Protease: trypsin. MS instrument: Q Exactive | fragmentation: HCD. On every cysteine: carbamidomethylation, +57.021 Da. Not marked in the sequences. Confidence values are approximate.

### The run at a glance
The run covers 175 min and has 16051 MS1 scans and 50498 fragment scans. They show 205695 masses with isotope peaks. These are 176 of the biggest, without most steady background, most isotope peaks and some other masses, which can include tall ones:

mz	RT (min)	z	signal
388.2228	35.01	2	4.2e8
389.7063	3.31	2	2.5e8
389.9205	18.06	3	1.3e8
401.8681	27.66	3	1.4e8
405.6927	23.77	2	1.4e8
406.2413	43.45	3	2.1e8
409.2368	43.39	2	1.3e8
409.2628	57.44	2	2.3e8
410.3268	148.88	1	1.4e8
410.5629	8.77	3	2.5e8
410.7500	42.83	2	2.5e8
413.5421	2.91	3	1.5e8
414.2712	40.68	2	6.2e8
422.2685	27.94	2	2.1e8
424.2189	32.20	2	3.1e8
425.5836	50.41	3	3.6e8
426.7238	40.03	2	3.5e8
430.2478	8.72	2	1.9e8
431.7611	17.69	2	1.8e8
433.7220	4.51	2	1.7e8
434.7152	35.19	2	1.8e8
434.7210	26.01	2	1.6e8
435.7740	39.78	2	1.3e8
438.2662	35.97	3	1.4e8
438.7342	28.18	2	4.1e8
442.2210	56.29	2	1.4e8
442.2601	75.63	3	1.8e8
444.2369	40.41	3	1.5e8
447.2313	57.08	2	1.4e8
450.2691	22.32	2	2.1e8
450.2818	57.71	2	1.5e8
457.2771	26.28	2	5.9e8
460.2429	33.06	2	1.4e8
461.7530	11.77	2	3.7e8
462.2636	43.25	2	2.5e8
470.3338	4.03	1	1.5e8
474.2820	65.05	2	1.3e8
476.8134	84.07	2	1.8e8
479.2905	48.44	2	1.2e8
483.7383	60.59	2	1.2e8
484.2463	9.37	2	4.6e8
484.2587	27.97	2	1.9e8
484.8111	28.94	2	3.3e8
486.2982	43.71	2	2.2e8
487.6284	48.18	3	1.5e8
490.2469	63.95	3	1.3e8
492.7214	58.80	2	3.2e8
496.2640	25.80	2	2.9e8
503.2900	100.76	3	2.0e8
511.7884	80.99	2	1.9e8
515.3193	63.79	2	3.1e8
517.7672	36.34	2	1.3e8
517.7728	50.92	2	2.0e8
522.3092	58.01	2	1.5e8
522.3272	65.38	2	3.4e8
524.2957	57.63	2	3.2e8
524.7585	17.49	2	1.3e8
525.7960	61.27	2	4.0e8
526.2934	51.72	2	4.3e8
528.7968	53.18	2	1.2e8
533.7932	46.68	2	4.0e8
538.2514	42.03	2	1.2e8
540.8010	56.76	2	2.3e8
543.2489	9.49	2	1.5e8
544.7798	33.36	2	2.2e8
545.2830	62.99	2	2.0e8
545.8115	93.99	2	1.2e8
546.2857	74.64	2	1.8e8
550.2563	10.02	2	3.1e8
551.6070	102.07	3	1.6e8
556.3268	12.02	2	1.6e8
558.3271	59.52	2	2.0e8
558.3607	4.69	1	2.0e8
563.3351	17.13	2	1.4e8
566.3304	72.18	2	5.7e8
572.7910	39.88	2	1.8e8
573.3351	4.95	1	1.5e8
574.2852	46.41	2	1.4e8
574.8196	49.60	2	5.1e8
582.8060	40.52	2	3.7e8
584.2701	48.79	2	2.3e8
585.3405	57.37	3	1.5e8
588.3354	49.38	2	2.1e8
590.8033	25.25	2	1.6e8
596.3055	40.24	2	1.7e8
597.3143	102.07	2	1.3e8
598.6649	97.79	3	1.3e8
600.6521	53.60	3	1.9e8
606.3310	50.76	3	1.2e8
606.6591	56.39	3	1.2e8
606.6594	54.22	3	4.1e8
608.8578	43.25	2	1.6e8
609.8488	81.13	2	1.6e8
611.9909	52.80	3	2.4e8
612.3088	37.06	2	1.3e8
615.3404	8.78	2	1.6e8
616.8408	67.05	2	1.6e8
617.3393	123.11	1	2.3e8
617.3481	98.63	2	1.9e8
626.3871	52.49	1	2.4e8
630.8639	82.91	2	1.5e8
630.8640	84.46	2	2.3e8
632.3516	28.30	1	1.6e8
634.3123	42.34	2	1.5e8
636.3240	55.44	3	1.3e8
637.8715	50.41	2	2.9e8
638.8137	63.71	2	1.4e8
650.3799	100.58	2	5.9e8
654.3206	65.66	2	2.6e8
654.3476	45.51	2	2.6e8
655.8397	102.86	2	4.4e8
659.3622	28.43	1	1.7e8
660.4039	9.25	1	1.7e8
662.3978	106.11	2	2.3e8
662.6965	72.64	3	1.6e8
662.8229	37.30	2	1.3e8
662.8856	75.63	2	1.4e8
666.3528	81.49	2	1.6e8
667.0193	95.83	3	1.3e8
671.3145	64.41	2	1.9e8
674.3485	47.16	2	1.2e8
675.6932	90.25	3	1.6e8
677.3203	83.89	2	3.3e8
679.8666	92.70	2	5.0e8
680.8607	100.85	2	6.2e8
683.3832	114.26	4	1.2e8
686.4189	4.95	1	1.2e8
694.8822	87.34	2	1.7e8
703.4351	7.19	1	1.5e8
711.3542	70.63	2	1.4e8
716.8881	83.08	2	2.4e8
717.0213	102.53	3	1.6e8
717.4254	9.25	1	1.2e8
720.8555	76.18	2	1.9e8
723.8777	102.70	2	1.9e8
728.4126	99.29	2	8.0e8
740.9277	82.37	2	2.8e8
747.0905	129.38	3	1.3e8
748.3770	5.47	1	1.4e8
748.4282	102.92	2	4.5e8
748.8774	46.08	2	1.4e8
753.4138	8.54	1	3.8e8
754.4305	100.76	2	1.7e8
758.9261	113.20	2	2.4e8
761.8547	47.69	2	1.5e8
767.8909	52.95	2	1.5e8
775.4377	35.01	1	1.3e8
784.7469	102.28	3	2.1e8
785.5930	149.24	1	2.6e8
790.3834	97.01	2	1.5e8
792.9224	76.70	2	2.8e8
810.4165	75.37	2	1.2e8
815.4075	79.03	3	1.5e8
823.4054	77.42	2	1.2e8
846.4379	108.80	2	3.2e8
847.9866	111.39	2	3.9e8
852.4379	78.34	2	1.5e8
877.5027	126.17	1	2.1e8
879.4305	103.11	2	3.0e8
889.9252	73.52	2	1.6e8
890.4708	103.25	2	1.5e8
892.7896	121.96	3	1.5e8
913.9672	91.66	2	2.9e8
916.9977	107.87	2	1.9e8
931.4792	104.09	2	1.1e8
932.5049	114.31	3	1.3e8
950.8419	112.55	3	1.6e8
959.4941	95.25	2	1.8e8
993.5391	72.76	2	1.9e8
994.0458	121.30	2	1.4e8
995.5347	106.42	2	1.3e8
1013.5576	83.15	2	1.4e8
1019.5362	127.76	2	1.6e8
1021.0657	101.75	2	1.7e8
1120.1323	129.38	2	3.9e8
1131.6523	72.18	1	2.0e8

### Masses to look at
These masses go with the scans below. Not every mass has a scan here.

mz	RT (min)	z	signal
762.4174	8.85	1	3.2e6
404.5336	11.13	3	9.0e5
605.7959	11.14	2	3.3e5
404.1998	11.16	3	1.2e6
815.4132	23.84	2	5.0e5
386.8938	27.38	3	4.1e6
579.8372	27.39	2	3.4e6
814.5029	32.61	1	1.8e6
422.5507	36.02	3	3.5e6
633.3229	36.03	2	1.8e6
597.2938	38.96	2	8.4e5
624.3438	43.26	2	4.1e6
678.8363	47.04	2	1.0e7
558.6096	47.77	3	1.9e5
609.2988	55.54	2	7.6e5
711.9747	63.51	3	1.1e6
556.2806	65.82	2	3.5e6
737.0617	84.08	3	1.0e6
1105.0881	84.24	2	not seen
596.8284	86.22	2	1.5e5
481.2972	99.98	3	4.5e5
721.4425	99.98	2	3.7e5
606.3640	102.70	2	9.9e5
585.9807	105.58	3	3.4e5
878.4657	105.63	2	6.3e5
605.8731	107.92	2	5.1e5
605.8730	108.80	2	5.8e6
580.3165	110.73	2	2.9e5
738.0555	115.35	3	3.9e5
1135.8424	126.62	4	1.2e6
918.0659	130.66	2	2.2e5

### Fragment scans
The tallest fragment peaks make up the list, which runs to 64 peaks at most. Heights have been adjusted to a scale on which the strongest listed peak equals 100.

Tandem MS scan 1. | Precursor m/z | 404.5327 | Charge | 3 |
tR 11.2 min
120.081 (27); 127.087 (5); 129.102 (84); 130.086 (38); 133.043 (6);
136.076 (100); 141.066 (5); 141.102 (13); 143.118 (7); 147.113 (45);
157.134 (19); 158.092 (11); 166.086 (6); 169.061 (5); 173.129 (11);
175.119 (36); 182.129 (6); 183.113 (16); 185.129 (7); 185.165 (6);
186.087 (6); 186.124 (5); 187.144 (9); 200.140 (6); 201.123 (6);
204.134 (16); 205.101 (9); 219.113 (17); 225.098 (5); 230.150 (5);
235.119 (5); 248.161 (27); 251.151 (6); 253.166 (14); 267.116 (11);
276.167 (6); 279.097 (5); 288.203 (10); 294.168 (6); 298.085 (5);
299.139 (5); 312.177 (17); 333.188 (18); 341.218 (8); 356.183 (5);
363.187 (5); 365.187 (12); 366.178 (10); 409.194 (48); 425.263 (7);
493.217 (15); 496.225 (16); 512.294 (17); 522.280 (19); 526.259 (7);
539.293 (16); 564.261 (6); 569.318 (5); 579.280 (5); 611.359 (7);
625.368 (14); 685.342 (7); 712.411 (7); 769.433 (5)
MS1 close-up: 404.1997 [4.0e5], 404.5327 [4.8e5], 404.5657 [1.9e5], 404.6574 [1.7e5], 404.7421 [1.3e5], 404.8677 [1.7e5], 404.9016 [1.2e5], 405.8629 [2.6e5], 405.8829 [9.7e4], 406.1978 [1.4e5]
Assigned peaks:
147.11	y1
248.16	y2
363.19	y3
294.17	b2
409.19	b3
205.10	b3++
522.28	b4
685.34	b5
129.10	y1-H2O
130.09	y1-NH3
230.15	y2-H2O
366.18	int. HDI
136.08	Imm-Y
Peptide call: RHDIYYDTK at M+1
Conf.: very high, 99%
Next best: none close

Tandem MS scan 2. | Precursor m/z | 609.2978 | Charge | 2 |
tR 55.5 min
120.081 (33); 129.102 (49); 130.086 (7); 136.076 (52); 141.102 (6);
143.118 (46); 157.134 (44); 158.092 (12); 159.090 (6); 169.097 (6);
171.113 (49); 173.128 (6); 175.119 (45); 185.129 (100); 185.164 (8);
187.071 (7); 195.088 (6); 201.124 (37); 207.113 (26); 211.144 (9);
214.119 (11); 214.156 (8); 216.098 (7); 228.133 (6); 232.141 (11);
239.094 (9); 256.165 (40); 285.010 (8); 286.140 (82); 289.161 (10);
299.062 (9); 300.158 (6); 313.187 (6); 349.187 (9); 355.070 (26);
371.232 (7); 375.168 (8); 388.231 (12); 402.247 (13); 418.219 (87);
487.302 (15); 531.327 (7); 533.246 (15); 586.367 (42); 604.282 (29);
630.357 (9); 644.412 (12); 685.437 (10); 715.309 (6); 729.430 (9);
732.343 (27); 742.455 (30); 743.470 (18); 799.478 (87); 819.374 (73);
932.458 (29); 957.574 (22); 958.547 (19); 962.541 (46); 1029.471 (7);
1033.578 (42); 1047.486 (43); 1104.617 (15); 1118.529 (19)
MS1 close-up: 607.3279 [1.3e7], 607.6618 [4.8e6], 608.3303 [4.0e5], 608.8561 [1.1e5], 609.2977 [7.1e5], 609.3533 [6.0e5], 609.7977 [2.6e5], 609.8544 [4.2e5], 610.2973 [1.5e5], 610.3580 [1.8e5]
Assigned peaks:
175.12	y1
232.14	y2
418.22	y3
533.25	y4
604.28	y5
732.34	y6
819.37	y7
932.46	y8
1047.49	y9
1118.53	y10
171.11	b2
286.14	b3
158.09	y1-NH3
715.31	y6-NH3
1029.47	y9-H2O
143.12	a2
300.16	int. ADL
159.09	Imm-W
Peptide call: VADLSQADWGR
Conf.: very high, 99%
Next best: none close

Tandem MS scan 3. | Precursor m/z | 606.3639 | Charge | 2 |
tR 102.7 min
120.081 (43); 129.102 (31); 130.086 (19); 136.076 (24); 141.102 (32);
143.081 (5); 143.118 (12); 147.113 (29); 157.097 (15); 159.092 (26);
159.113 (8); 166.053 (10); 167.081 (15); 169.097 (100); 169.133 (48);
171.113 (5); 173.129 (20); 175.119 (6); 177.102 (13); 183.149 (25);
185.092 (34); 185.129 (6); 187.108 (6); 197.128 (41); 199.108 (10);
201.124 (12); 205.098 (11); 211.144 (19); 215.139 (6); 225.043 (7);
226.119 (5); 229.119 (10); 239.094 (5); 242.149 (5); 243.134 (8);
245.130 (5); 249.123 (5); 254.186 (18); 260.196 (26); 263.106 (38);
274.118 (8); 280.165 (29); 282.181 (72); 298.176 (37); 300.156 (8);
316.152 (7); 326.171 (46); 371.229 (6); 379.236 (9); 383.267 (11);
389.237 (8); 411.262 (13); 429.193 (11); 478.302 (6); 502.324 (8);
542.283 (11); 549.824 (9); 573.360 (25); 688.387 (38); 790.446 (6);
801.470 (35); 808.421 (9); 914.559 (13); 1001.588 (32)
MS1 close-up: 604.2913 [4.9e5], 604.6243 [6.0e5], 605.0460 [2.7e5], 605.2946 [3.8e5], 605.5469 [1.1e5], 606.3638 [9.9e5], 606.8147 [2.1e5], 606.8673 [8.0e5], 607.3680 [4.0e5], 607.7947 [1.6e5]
Assigned peaks:
147.11	y1
260.20	y2
389.24	y3
502.32	y4
573.36	y5
688.39	y6
801.47	y7
914.56	y8
1001.59	y9
549.82	y10++
211.14	b2
298.18	b3
411.26	b4
129.10	y1-H2O
130.09	y1-NH3
371.23	y3-H2O
280.17	b3-H2O
183.15	a2
383.27	a4
300.16	int. LN[Deamidated]A
Peptide call: LPSILN[Deamidated]ALEIK
Conf.: very high, 99%
Next best: none close

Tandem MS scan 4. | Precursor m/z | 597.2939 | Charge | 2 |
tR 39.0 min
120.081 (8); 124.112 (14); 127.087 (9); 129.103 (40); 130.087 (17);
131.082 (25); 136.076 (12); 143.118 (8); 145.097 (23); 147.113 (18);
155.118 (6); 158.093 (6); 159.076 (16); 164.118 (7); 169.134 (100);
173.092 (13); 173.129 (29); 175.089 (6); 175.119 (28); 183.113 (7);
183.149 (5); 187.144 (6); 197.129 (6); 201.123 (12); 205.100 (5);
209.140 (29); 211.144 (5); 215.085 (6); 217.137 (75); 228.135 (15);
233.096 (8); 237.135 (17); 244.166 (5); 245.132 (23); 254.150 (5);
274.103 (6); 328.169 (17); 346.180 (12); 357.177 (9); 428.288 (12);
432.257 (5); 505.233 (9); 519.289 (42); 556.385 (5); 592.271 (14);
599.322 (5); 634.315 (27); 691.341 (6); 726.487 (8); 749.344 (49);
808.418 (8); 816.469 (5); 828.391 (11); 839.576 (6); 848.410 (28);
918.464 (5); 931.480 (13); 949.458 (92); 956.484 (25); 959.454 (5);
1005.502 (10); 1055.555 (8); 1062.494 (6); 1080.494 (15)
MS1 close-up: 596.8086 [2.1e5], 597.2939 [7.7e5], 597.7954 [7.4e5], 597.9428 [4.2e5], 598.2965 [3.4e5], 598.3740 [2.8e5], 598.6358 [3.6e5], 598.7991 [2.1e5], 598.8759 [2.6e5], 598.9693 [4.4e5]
Assigned peaks:
175.12	y1
432.26	y4
519.29	y5
634.32	y6
749.34	y7
848.41	y8
949.46	y9
1080.49	y10
245.13	b2
346.18	b3
158.09	y1-NH3
1062.49	y10-H2O
328.17	b3-H2O
217.14	a2
274.10	int. DSA
Peptide call: IMTVDDSASVR
Conf.: very high, 99%
Next best: none close

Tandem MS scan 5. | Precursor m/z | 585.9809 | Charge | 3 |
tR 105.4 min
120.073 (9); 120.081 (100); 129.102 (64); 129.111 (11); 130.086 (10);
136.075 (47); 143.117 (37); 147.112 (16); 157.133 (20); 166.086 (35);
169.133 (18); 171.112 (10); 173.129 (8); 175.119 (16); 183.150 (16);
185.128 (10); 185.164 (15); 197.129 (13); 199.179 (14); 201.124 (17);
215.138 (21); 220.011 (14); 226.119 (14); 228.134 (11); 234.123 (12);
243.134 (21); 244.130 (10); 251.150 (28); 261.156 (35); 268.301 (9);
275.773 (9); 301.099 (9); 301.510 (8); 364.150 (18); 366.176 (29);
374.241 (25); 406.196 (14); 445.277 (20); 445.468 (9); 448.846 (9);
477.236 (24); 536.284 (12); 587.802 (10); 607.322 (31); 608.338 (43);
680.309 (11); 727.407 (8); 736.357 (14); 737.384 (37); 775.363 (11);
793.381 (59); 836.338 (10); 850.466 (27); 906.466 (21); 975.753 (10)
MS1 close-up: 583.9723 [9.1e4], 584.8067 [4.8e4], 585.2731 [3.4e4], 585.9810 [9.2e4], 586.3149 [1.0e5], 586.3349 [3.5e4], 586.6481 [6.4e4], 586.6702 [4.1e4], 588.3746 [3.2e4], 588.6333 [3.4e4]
Assigned peaks:
147.11	y1
261.16	y2
374.24	y3
445.28	y4
608.34	y5
737.38	y6
850.47	y7
251.15	b2
366.18	b3
536.28	b5
607.32	b6
736.36	b7
793.38	b8
906.47	b9
129.10	y1-H2O
130.09	y1-NH3
244.13	y2-NH3
775.36	b8-H2O
143.12	int. LG-CO
157.13	int. AL-CO
171.11	int. LG
185.13	int. AL
215.14	int. IE-CO
228.13	int. LN
243.13	int. IE
364.15	int. EYA
406.20	int. IEY
477.24	int. IEYA
136.08	Imm-Y
Peptide call: LHDLGAEGIIEYALNK
Conf.: very high, 99%
Next best: none close

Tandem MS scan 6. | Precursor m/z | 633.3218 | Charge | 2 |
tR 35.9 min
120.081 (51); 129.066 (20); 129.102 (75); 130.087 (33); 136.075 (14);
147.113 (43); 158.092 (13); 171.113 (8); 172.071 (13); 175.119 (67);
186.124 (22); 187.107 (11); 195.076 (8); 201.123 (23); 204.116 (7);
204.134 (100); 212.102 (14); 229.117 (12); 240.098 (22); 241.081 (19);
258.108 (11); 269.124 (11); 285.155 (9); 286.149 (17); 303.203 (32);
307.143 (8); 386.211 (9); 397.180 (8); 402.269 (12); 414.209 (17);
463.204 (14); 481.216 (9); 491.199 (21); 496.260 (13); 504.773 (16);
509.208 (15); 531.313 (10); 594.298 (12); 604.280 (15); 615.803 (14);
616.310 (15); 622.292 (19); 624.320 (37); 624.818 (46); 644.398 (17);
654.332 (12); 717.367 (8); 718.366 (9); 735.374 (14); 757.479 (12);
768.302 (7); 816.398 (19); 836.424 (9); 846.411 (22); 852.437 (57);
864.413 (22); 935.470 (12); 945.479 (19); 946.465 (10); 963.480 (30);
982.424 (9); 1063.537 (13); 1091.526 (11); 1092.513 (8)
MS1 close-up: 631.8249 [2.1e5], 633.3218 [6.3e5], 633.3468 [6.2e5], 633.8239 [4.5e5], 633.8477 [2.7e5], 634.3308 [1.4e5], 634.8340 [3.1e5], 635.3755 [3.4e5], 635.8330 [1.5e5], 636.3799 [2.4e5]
Assigned peaks:
175.12	y1
654.33	y5
852.44	y7
504.77	y8++
258.11	b2
414.21	b3
816.40	b7
1091.53	b9
158.09	y1-NH3
286.15	y2-NH3
496.26	y8-NH3++
240.10	b2-H2O
241.08	b2-NH3
397.18	b3-NH3
594.30	b5-H2O
386.21	a3
1063.54	a9
624.32	p-H2O++
120.08	Imm-F
624.82	p-H2O++ isotope
Peptide call: QERPTGFFQR
Conf.: very high, 99%
Next best: none close

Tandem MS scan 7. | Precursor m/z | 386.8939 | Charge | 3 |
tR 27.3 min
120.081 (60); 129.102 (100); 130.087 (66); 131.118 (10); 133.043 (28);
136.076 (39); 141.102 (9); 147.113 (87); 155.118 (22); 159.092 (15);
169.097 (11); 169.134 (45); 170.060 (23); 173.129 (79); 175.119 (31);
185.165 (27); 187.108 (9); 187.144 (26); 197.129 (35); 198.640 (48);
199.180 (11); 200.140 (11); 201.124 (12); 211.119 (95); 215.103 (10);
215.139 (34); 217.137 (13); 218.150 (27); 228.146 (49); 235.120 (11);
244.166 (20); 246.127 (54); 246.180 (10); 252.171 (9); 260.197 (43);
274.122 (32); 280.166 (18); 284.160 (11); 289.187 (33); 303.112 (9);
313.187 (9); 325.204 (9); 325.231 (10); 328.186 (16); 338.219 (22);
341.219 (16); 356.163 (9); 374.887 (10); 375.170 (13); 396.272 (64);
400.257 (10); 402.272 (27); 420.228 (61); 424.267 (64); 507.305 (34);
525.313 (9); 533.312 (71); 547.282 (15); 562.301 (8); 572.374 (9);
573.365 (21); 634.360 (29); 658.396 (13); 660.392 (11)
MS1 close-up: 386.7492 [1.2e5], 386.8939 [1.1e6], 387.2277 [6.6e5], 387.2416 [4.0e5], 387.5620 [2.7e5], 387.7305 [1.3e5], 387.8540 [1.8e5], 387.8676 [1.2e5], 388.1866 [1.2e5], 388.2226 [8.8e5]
Assigned peaks:
147.11	y1
260.20	y2
420.23	y3
533.31	y4
634.36	y5
228.15	b2
424.27	b4
525.31	b5
129.10	y1-H2O
130.09	y1-NH3
211.12	b2-NH3
507.31	b5-H2O
396.27	a4
375.17	int. TLC
133.04	Imm-C(cam)
Peptide call: ARPVTTLCIK
Conf.: very high, 99%
Next best: none close

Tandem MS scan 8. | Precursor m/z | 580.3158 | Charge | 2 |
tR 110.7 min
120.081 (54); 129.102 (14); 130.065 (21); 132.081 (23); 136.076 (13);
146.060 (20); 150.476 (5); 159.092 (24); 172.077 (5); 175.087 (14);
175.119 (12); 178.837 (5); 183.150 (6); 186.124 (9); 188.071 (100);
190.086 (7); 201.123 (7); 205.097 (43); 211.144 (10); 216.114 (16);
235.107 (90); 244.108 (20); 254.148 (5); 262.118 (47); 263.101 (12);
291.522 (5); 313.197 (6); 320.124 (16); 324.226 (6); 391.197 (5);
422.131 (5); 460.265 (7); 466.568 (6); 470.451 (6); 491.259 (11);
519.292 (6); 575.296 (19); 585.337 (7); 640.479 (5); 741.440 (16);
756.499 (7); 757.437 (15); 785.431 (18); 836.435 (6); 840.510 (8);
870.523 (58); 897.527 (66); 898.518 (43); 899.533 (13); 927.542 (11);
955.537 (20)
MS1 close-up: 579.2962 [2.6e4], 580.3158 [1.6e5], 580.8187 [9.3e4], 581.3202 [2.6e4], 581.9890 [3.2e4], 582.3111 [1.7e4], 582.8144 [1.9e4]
Assigned peaks:
205.10	y1
262.12	y2
585.34	y5
741.44	y6
840.51	y7
897.53	y8
263.10	b2
320.12	b3
575.30	b5
785.43	b7
898.52	b8
955.54	b9
244.11	y2-H2O
235.11	a2
757.44	a7
870.52	a8
927.54	a9
183.15	int. PL-CO
211.14	int. PL
313.20	int. GVR
324.23	int. PLI
460.27	int. FGVR
120.08	Imm-F
159.09	Imm-W
Peptide call: DFGVRPLIGW
Conf.: very high, 99%
Next best: none close

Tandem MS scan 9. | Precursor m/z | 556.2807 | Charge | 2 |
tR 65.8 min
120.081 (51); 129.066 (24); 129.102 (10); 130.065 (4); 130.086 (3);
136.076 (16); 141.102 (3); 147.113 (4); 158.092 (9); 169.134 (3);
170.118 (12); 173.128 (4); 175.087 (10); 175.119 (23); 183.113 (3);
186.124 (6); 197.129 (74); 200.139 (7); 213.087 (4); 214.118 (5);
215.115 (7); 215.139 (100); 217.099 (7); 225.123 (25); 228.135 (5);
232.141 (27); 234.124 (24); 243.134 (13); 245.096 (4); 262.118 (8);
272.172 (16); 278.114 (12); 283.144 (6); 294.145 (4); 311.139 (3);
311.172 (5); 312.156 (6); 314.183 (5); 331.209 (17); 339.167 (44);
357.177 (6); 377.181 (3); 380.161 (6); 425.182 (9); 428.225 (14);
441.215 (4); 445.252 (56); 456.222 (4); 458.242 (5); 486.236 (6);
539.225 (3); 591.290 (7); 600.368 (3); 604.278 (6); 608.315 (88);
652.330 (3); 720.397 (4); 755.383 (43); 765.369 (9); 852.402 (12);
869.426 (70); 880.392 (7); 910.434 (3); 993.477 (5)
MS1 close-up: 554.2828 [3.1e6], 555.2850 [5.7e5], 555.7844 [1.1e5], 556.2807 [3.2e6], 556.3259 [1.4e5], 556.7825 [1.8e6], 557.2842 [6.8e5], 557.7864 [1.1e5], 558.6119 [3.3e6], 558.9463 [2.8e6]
Assigned peaks:
175.12	y1
232.14	y2
331.21	y3
445.25	y4
608.32	y5
755.38	y6
869.43	y7
243.13	b2
357.18	b3
158.09	y1-NH3
215.12	y2-NH3
314.18	y3-NH3
428.23	y4-NH3
591.29	y5-NH3
852.40	y7-NH3
225.12	b2-H2O
339.17	b3-H2O
486.24	b4-H2O
215.14	a2
186.12	int. VN-CO
214.12	int. VN
234.12	int. NF-CO
262.12	int. NF
278.11	int. YN
283.14	int. FY-CO
311.14	int. FY
377.18	int. YNV
425.18	int. NFY
539.23	int. NFYN
120.08	Imm-F
136.08	Imm-Y
Peptide call: E[Methyl]VNFYNVGR
Conf.: high, 90%
Next best: none close

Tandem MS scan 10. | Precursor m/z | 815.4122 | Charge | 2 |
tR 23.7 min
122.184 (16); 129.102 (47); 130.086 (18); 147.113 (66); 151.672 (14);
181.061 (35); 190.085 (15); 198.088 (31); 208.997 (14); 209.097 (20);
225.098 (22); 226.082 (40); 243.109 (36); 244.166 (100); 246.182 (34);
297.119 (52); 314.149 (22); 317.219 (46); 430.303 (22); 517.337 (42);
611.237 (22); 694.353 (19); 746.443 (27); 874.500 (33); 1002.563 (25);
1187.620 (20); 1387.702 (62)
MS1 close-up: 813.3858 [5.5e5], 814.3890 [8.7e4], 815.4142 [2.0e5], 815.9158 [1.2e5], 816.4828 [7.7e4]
Assigned peaks:
147.11	y1
246.18	y2
317.22	y3
430.30	y4
517.34	y5
746.44	y7
874.50	y8
1002.56	y9
1187.62	y11
1387.70	y13
694.35	y13++
243.11	b2
314.15	b3
129.10	y1-H2O
130.09	y1-NH3
225.10	b2-H2O
226.08	b2-NH3
297.12	b3-NH3
611.24	b6-NH3
Peptide call: QNAENAQQTQSIAVK
Conf.: very high, 99%
Next best: none close

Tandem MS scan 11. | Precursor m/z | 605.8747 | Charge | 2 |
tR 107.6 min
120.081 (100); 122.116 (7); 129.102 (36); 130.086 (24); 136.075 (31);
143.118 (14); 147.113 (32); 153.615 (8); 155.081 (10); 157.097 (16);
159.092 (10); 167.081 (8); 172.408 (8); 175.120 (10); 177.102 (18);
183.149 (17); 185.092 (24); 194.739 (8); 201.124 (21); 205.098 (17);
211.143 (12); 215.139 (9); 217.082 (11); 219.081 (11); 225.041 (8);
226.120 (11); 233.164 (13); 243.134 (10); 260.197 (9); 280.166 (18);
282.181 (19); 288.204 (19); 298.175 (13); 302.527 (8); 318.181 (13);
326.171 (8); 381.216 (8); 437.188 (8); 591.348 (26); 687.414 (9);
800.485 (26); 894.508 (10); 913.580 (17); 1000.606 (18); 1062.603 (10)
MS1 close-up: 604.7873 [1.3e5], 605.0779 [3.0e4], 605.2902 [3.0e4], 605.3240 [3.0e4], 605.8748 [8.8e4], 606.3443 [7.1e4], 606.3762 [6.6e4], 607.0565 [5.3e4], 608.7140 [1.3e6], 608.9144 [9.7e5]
Relative to scan 3, this peptide measures about 0.98 Da lighter. Recurring here: scan 3's b2, b3, y1 and y2. Moved by the same mass: that scan's y6 to 687.41, y7 to 800.49, y8 to 913.58, y9 to 1000.61.
Assigned peaks:
147.11	y1
260.20	y2
687.41	y6
800.49	y7
913.58	y8
1000.61	y9
211.14	b2
298.18	b3
129.10	y1-H2O
130.09	y1-NH3
280.17	b3-H2O
183.15	a2
Peptide call: LPSILNALEIK
Conf.: very high, 99%
Next best: none close

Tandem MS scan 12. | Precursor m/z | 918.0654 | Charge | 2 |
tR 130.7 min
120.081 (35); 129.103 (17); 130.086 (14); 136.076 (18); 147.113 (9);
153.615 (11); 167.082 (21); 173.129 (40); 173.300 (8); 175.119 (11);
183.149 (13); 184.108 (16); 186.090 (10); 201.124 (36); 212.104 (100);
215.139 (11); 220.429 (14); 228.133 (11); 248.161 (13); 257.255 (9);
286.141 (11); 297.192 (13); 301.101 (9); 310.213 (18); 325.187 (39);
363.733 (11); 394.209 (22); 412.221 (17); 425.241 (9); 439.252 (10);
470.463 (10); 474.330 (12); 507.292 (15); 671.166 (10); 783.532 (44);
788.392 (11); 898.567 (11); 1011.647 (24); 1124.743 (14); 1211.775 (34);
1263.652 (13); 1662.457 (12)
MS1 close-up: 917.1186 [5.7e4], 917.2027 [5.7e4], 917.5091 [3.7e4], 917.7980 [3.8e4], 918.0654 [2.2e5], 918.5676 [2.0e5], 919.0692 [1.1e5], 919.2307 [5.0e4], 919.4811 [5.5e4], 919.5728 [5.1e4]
Assigned peaks:
147.11	y1
248.16	y2
474.33	y4
783.53	y7
898.57	y8
1011.65	y9
1211.78	y11
201.12	b2
129.10	y1-H2O
130.09	y1-NH3
173.13	a2
310.21	int. LVP
325.19	int. PNI
412.22	int. PNIS
425.24	int. DPLV
Peptide call: SLVPNISIIDPLVLLTK
Conf.: very high, 99%
Next best: none close

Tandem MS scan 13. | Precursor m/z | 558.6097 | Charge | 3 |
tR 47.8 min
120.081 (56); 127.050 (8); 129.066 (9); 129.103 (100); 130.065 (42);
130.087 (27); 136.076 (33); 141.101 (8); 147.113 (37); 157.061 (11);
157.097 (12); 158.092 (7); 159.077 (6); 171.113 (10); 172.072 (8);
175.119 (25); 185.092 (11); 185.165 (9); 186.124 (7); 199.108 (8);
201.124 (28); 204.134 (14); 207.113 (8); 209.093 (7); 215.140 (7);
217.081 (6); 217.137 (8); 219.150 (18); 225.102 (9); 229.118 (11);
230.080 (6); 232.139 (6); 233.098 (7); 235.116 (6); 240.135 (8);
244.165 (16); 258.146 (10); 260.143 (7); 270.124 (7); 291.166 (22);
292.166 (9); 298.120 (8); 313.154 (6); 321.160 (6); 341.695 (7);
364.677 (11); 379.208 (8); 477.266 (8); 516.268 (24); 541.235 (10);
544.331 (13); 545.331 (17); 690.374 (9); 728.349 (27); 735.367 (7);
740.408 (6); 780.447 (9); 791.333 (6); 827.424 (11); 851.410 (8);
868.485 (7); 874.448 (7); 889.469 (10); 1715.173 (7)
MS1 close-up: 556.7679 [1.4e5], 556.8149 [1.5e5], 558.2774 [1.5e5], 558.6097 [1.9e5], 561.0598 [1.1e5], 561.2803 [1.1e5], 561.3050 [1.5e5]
Assigned peaks:
175.12	y1
232.14	y2
379.21	y3
516.27	y4
728.35	y6
364.68	y6++
260.14	b2
158.09	y1-NH3
120.08	Imm-F
Peptide call: KMLSEGGEIPDHFGR at M+1
Conf.: high, 90%
Next best: none close

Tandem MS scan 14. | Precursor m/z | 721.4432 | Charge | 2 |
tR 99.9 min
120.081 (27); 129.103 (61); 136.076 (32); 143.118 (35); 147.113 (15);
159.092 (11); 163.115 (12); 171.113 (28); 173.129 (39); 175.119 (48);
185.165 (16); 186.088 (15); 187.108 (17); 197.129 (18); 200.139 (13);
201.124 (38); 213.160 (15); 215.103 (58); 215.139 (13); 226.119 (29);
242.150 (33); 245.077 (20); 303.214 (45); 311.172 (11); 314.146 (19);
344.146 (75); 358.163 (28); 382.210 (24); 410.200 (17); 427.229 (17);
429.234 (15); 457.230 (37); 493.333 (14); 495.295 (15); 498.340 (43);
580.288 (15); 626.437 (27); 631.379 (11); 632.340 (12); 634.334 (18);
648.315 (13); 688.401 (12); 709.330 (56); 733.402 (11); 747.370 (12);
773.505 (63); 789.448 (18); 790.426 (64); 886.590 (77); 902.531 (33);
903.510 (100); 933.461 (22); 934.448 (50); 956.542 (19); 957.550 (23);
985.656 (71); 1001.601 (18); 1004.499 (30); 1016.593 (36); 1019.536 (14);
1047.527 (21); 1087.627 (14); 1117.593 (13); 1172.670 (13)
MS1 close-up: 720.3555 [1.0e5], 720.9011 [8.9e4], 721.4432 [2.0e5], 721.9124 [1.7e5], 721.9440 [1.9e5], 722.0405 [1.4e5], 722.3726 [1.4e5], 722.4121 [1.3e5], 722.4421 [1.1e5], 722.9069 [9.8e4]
Assigned peaks:
175.12	y1
498.34	y4
626.44	y5
773.51	y6
886.59	y7
985.66	y8
493.33	y8++
215.10	b2
344.15	b3
457.23	b4
187.11	a2
429.23	a4
358.16	int. DEI
120.08	Imm-F
Peptide call: VDEIVLFKPLLR
Conf.: very high, 99%
Next best: none close

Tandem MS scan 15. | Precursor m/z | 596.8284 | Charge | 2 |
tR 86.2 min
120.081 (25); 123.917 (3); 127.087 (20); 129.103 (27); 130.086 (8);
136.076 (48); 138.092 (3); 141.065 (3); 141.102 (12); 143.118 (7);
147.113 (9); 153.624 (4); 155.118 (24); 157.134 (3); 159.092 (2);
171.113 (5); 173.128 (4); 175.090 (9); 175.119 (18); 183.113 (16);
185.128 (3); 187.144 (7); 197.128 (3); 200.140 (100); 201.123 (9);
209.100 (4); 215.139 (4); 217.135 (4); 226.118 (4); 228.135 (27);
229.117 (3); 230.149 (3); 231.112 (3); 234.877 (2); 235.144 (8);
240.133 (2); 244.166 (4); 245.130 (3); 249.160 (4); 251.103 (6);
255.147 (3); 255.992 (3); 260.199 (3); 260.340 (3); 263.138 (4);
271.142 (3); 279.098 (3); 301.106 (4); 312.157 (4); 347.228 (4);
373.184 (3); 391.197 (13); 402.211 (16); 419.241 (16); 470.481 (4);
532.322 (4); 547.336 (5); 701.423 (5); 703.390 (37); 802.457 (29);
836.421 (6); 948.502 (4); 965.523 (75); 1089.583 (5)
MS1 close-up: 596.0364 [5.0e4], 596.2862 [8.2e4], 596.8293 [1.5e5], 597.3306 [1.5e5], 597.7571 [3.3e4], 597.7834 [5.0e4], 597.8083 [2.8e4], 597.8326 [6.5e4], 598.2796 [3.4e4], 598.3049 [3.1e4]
Assigned peaks:
175.12	y1
419.24	y3
532.32	y4
703.39	y6
802.46	y7
965.52	y8
228.14	b2
391.20	b3
402.21	y3-NH3
948.50	y8-NH3
373.18	b3-H2O
200.14	a2
217.14	int. PF-CO
235.14	int. YV-CO
245.13	int. PF
263.14	int. YV
271.14	int. VGN
120.08	Imm-F
136.08	Imm-Y
Peptide call: NIYVGNLPFR
Conf.: very high, 98%
Next best: none close

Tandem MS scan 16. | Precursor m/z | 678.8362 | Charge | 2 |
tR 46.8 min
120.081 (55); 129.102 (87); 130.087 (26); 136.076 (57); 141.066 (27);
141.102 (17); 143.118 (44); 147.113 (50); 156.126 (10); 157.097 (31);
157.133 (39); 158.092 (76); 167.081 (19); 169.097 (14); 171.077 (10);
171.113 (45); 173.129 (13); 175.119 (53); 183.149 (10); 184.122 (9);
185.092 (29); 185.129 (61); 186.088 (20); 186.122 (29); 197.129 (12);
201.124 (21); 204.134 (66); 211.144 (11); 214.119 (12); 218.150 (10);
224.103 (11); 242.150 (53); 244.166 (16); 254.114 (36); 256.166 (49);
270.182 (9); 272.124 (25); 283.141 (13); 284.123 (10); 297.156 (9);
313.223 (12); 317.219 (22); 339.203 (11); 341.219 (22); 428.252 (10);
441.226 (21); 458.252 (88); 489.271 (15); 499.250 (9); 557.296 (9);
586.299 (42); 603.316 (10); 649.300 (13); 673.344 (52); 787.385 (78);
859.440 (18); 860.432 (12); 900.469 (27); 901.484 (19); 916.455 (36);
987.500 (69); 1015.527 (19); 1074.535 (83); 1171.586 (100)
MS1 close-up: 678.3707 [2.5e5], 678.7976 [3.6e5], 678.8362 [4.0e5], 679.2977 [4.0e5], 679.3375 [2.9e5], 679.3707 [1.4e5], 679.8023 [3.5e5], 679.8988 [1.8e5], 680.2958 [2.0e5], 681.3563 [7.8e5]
Assigned peaks:
175.12	y1
458.25	y3
673.34	y5
787.39	y6
900.47	y7
987.50	y8
1074.54	y9
1171.59	y10
186.09	b2
283.14	b3
441.23	y3-NH3
158.09	a2
254.11	int. PSS-H2O
272.12	int. PSS
499.25	int. PSSLN
Peptide call: NAPSSLNSQPWR
Conf.: very high, 99%
Next best: none close

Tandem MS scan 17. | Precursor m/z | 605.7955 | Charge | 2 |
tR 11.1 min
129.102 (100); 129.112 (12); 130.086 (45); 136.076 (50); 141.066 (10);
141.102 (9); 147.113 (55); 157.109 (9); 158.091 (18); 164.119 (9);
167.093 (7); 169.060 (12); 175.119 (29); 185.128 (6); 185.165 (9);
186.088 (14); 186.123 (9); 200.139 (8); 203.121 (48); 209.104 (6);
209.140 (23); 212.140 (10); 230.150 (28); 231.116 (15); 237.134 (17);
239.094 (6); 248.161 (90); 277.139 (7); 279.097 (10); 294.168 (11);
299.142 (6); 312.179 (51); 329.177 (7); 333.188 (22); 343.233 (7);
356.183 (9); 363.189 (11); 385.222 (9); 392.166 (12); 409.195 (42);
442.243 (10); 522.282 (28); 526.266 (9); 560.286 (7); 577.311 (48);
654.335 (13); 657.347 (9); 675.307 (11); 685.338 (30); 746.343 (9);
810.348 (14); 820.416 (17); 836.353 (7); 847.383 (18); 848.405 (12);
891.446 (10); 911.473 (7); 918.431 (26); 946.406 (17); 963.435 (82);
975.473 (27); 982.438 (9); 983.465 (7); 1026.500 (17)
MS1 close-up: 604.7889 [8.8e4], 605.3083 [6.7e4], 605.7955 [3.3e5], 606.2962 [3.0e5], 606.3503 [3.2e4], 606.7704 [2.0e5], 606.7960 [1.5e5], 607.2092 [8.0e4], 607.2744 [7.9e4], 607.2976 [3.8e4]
Assigned peaks:
147.11	y1
248.16	y2
363.19	y3
294.17	b2
409.20	b3
522.28	b4
685.34	b5
848.41	b6
963.44	b7
129.10	y1-H2O
130.09	y1-NH3
230.15	y2-H2O
277.14	b2-NH3
392.17	b3-NH3
946.41	b7-NH3
129.11	a1
657.35	a5
820.42	a6
279.10	int. YD
136.08	Imm-Y
Peptide call: RHDIYYDTK
Conf.: very high, 99%
Next best: none close

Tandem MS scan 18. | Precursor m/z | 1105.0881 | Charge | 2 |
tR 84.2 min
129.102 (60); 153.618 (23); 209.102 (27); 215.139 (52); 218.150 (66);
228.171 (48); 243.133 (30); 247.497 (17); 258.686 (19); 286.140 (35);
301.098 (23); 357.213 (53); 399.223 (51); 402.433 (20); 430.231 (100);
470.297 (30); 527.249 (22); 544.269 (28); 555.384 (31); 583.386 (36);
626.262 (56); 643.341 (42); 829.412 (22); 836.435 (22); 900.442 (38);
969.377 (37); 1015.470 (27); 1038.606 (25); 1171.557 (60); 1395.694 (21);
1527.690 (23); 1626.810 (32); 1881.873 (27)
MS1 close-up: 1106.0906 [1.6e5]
Assigned peaks:
218.15	y2
430.23	y4
544.27	y5
643.34	y6
829.41	y8
900.44	y9
1015.47	y10
1171.56	y12
1626.81	y16
228.17	b2
357.21	b3
470.30	b4
583.39	b5
129.10	y1-H2O
527.25	y5-NH3
555.38	a5
215.14	int. EI-CO
243.13	int. EI
286.14	int. VDA
Peptide call: VKEIIVDQLGVDAGEVNPDAK
Conf.: very high, 99%
Next best: none close

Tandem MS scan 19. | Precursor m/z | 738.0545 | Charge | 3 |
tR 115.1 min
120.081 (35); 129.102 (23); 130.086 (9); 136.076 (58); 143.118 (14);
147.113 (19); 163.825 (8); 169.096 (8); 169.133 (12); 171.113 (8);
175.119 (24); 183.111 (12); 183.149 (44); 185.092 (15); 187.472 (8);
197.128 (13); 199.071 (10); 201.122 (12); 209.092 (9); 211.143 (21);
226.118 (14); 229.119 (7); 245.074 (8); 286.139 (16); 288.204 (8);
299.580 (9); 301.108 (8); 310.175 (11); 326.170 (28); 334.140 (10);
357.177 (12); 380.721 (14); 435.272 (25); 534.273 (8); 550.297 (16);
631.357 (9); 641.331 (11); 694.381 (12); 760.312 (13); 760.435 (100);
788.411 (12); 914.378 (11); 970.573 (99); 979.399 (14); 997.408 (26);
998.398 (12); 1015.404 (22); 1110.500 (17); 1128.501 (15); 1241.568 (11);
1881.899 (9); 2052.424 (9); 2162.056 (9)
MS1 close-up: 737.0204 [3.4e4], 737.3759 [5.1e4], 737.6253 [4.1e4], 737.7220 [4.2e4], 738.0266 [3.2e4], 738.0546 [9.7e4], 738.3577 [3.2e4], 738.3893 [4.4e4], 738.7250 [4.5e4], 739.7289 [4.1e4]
Assigned peaks:
175.12	y1
288.20	y2
435.27	y3
550.30	y4
760.44	y6
380.72	y6++
970.57	y8
914.38	b9
1015.40	b10
1128.50	b11
1241.57	b12
997.41	b10-H2O
1110.50	b11-H2O
183.15	int. LP-CO
201.12	int. LD-CO
211.14	int. LP
229.12	int. LD
326.17	int. PLD
120.08	Imm-F
Peptide call: EM[Oxidation]AAESHAATILPIPLDFIR at M+1
Conf.: high, 90%
Next best: none close

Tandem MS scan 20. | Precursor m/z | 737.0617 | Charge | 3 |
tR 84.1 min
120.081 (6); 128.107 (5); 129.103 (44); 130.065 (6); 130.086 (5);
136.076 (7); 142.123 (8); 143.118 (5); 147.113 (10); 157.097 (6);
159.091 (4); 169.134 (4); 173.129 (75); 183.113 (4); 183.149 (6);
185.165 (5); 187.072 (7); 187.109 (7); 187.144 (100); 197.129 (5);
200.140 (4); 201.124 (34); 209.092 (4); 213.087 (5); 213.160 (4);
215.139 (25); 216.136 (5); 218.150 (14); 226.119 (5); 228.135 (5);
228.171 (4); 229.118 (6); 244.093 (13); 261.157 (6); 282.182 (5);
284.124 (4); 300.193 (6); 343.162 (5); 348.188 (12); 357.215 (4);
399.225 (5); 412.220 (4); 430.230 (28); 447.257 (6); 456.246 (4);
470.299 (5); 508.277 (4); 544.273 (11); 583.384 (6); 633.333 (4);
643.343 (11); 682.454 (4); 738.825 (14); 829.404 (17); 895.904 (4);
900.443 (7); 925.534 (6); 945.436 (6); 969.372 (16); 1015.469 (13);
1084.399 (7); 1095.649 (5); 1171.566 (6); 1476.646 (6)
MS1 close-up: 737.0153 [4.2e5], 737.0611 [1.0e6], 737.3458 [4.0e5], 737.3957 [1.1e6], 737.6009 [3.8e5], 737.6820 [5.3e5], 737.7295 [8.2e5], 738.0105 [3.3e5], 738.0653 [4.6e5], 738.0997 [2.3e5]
Same neutral mass as scan 18, at another charge and at about the same time. Recurring here: scan 18's y2, y4, y5, y6, y8, y9, y10 and y12.
Assigned peaks:
147.11	y1
218.15	y2
430.23	y4
544.27	y5
643.34	y6
829.40	y8
900.44	y9
1015.47	y10
1171.57	y12
228.17	b2
357.22	b3
470.30	b4
583.38	b5
682.45	b6
925.53	b8
1095.65	b10
129.10	y1-H2O
130.09	y1-NH3
200.14	y2-H2O
201.12	y2-NH3
412.22	y4-H2O
244.09	int. DAG
284.12	int. PDA
343.16	int. VDQ
456.25	int. IVDQ
Peptide call: VKEIIVDQLGVDAGEVNPDAK
Conf.: very high, 99%
Next best: none close

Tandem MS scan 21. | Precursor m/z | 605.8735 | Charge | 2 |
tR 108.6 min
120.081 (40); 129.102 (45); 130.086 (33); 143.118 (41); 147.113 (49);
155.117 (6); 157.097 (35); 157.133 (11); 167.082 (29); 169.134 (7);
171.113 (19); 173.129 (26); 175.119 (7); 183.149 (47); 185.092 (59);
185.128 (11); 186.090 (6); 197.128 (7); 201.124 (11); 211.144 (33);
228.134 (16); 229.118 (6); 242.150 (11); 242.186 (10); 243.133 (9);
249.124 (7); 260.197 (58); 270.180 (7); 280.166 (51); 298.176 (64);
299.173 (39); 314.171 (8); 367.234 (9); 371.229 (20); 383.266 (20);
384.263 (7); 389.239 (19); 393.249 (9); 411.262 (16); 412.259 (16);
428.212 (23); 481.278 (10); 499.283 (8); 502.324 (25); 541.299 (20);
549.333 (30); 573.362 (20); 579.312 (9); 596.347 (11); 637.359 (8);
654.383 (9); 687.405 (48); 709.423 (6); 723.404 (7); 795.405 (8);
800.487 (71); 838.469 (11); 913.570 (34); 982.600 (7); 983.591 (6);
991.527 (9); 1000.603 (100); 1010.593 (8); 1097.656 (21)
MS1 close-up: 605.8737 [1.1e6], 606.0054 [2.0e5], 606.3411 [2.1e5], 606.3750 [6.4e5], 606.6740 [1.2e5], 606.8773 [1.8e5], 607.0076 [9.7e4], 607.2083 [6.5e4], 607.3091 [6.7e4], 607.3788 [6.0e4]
The same precursor as scan 11. Recurring here: scan 11's b2, b3, y1, y2, y6, y7, y8 and y9.
Assigned peaks:
147.11	y1
260.20	y2
389.24	y3
502.32	y4
573.36	y5
687.41	y6
800.49	y7
913.57	y8
1000.60	y9
1097.66	y10
549.33	y10++
211.14	b2
298.18	b3
411.26	b4
709.42	b7
129.10	y1-H2O
130.09	y1-NH3
242.19	y2-H2O
371.23	y3-H2O
982.60	y9-H2O
280.17	b3-H2O
393.25	b4-H2O
183.15	a2
270.18	a3
383.27	a4
157.10	int. PS-CO
157.13	int. AL-CO
167.08	int. PS-H2O
173.13	int. SI-CO
185.09	int. PS
185.13	int. AL
201.12	int. SI
228.13	int. LN
243.13	int. LE
299.17	int. LNA
314.17	int. ALE
428.21	int. NALE
Peptide call: LPSILNALEIK
Conf.: very high, 99%
Next best: none close

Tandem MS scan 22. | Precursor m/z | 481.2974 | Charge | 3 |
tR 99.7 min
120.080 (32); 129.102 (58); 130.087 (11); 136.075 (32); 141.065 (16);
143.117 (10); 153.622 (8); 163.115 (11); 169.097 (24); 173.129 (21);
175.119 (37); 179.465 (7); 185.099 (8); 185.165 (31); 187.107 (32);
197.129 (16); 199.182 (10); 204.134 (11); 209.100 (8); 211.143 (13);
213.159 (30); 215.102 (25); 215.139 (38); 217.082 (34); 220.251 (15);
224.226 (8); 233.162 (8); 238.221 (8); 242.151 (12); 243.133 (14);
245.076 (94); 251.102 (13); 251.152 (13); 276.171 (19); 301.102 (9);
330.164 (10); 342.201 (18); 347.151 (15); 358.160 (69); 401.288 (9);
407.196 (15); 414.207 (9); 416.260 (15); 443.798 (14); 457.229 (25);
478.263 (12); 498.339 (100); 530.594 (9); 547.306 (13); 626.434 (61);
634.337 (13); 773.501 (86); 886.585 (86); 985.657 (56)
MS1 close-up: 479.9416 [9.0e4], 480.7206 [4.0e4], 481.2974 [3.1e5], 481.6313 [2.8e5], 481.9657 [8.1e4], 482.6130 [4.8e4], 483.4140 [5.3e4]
The same neutral mass as scan 14, at another charge and at about the same time. The peaks in common include that scan's b2, b4, y1, y4, y5, y6, y7 and y8.
Assigned peaks:
175.12	y1
401.29	y3
498.34	y4
626.43	y5
773.50	y6
886.59	y7
443.80	y7++
985.66	y8
215.10	b2
457.23	b4
187.11	a2
185.17	int. IV-CO
211.14	int. PL
213.16	int. IV
215.14	int. EI-CO
217.08	int. DE-CO
243.13	int. EI
245.08	int. DE
276.17	int. FK
342.20	int. EIV
358.16	int. DEI
120.08	Imm-F
Peptide call: VDEIVLFKPLLR
Conf.: very high, 99%
Next best: none close

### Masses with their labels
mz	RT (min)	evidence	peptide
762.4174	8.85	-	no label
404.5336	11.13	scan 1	RHDIYYDTK at M+1
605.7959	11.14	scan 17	RHDIYYDTK
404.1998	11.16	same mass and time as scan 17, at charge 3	RHDIYYDTK
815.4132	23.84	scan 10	QNAENAQQTQSIAVK
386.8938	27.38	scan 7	ARPVTTLCIK
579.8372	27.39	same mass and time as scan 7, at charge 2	ARPVTTLCIK
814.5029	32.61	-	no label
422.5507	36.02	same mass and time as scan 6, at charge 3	QERPTGFFQR
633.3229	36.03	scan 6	QERPTGFFQR
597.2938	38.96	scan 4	IMTVDDSASVR
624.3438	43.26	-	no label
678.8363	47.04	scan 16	NAPSSLNSQPWR
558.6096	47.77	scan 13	KMLSEGGEIPDHFGR at M+1
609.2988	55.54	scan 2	VADLSQADWGR
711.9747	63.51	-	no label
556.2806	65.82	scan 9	E[Methyl]VNFYNVGR
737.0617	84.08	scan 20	VKEIIVDQLGVDAGEVNPDAK
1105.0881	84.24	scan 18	VKEIIVDQLGVDAGEVNPDAK
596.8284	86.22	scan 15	NIYVGNLPFR
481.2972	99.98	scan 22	VDEIVLFKPLLR
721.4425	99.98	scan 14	VDEIVLFKPLLR
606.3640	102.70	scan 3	LPSILN[Deamidated]ALEIK
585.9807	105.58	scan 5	LHDLGAEGIIEYALNK
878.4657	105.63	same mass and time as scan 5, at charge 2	LHDLGAEGIIEYALNK
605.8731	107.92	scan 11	LPSILNALEIK
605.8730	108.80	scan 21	LPSILNALEIK
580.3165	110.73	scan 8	DFGVRPLIGW
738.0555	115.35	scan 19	EM[Oxidation]AAESHAATILPIPLDFIR at M+1
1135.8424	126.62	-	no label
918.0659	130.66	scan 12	SLVPNISIIDPLVLLTK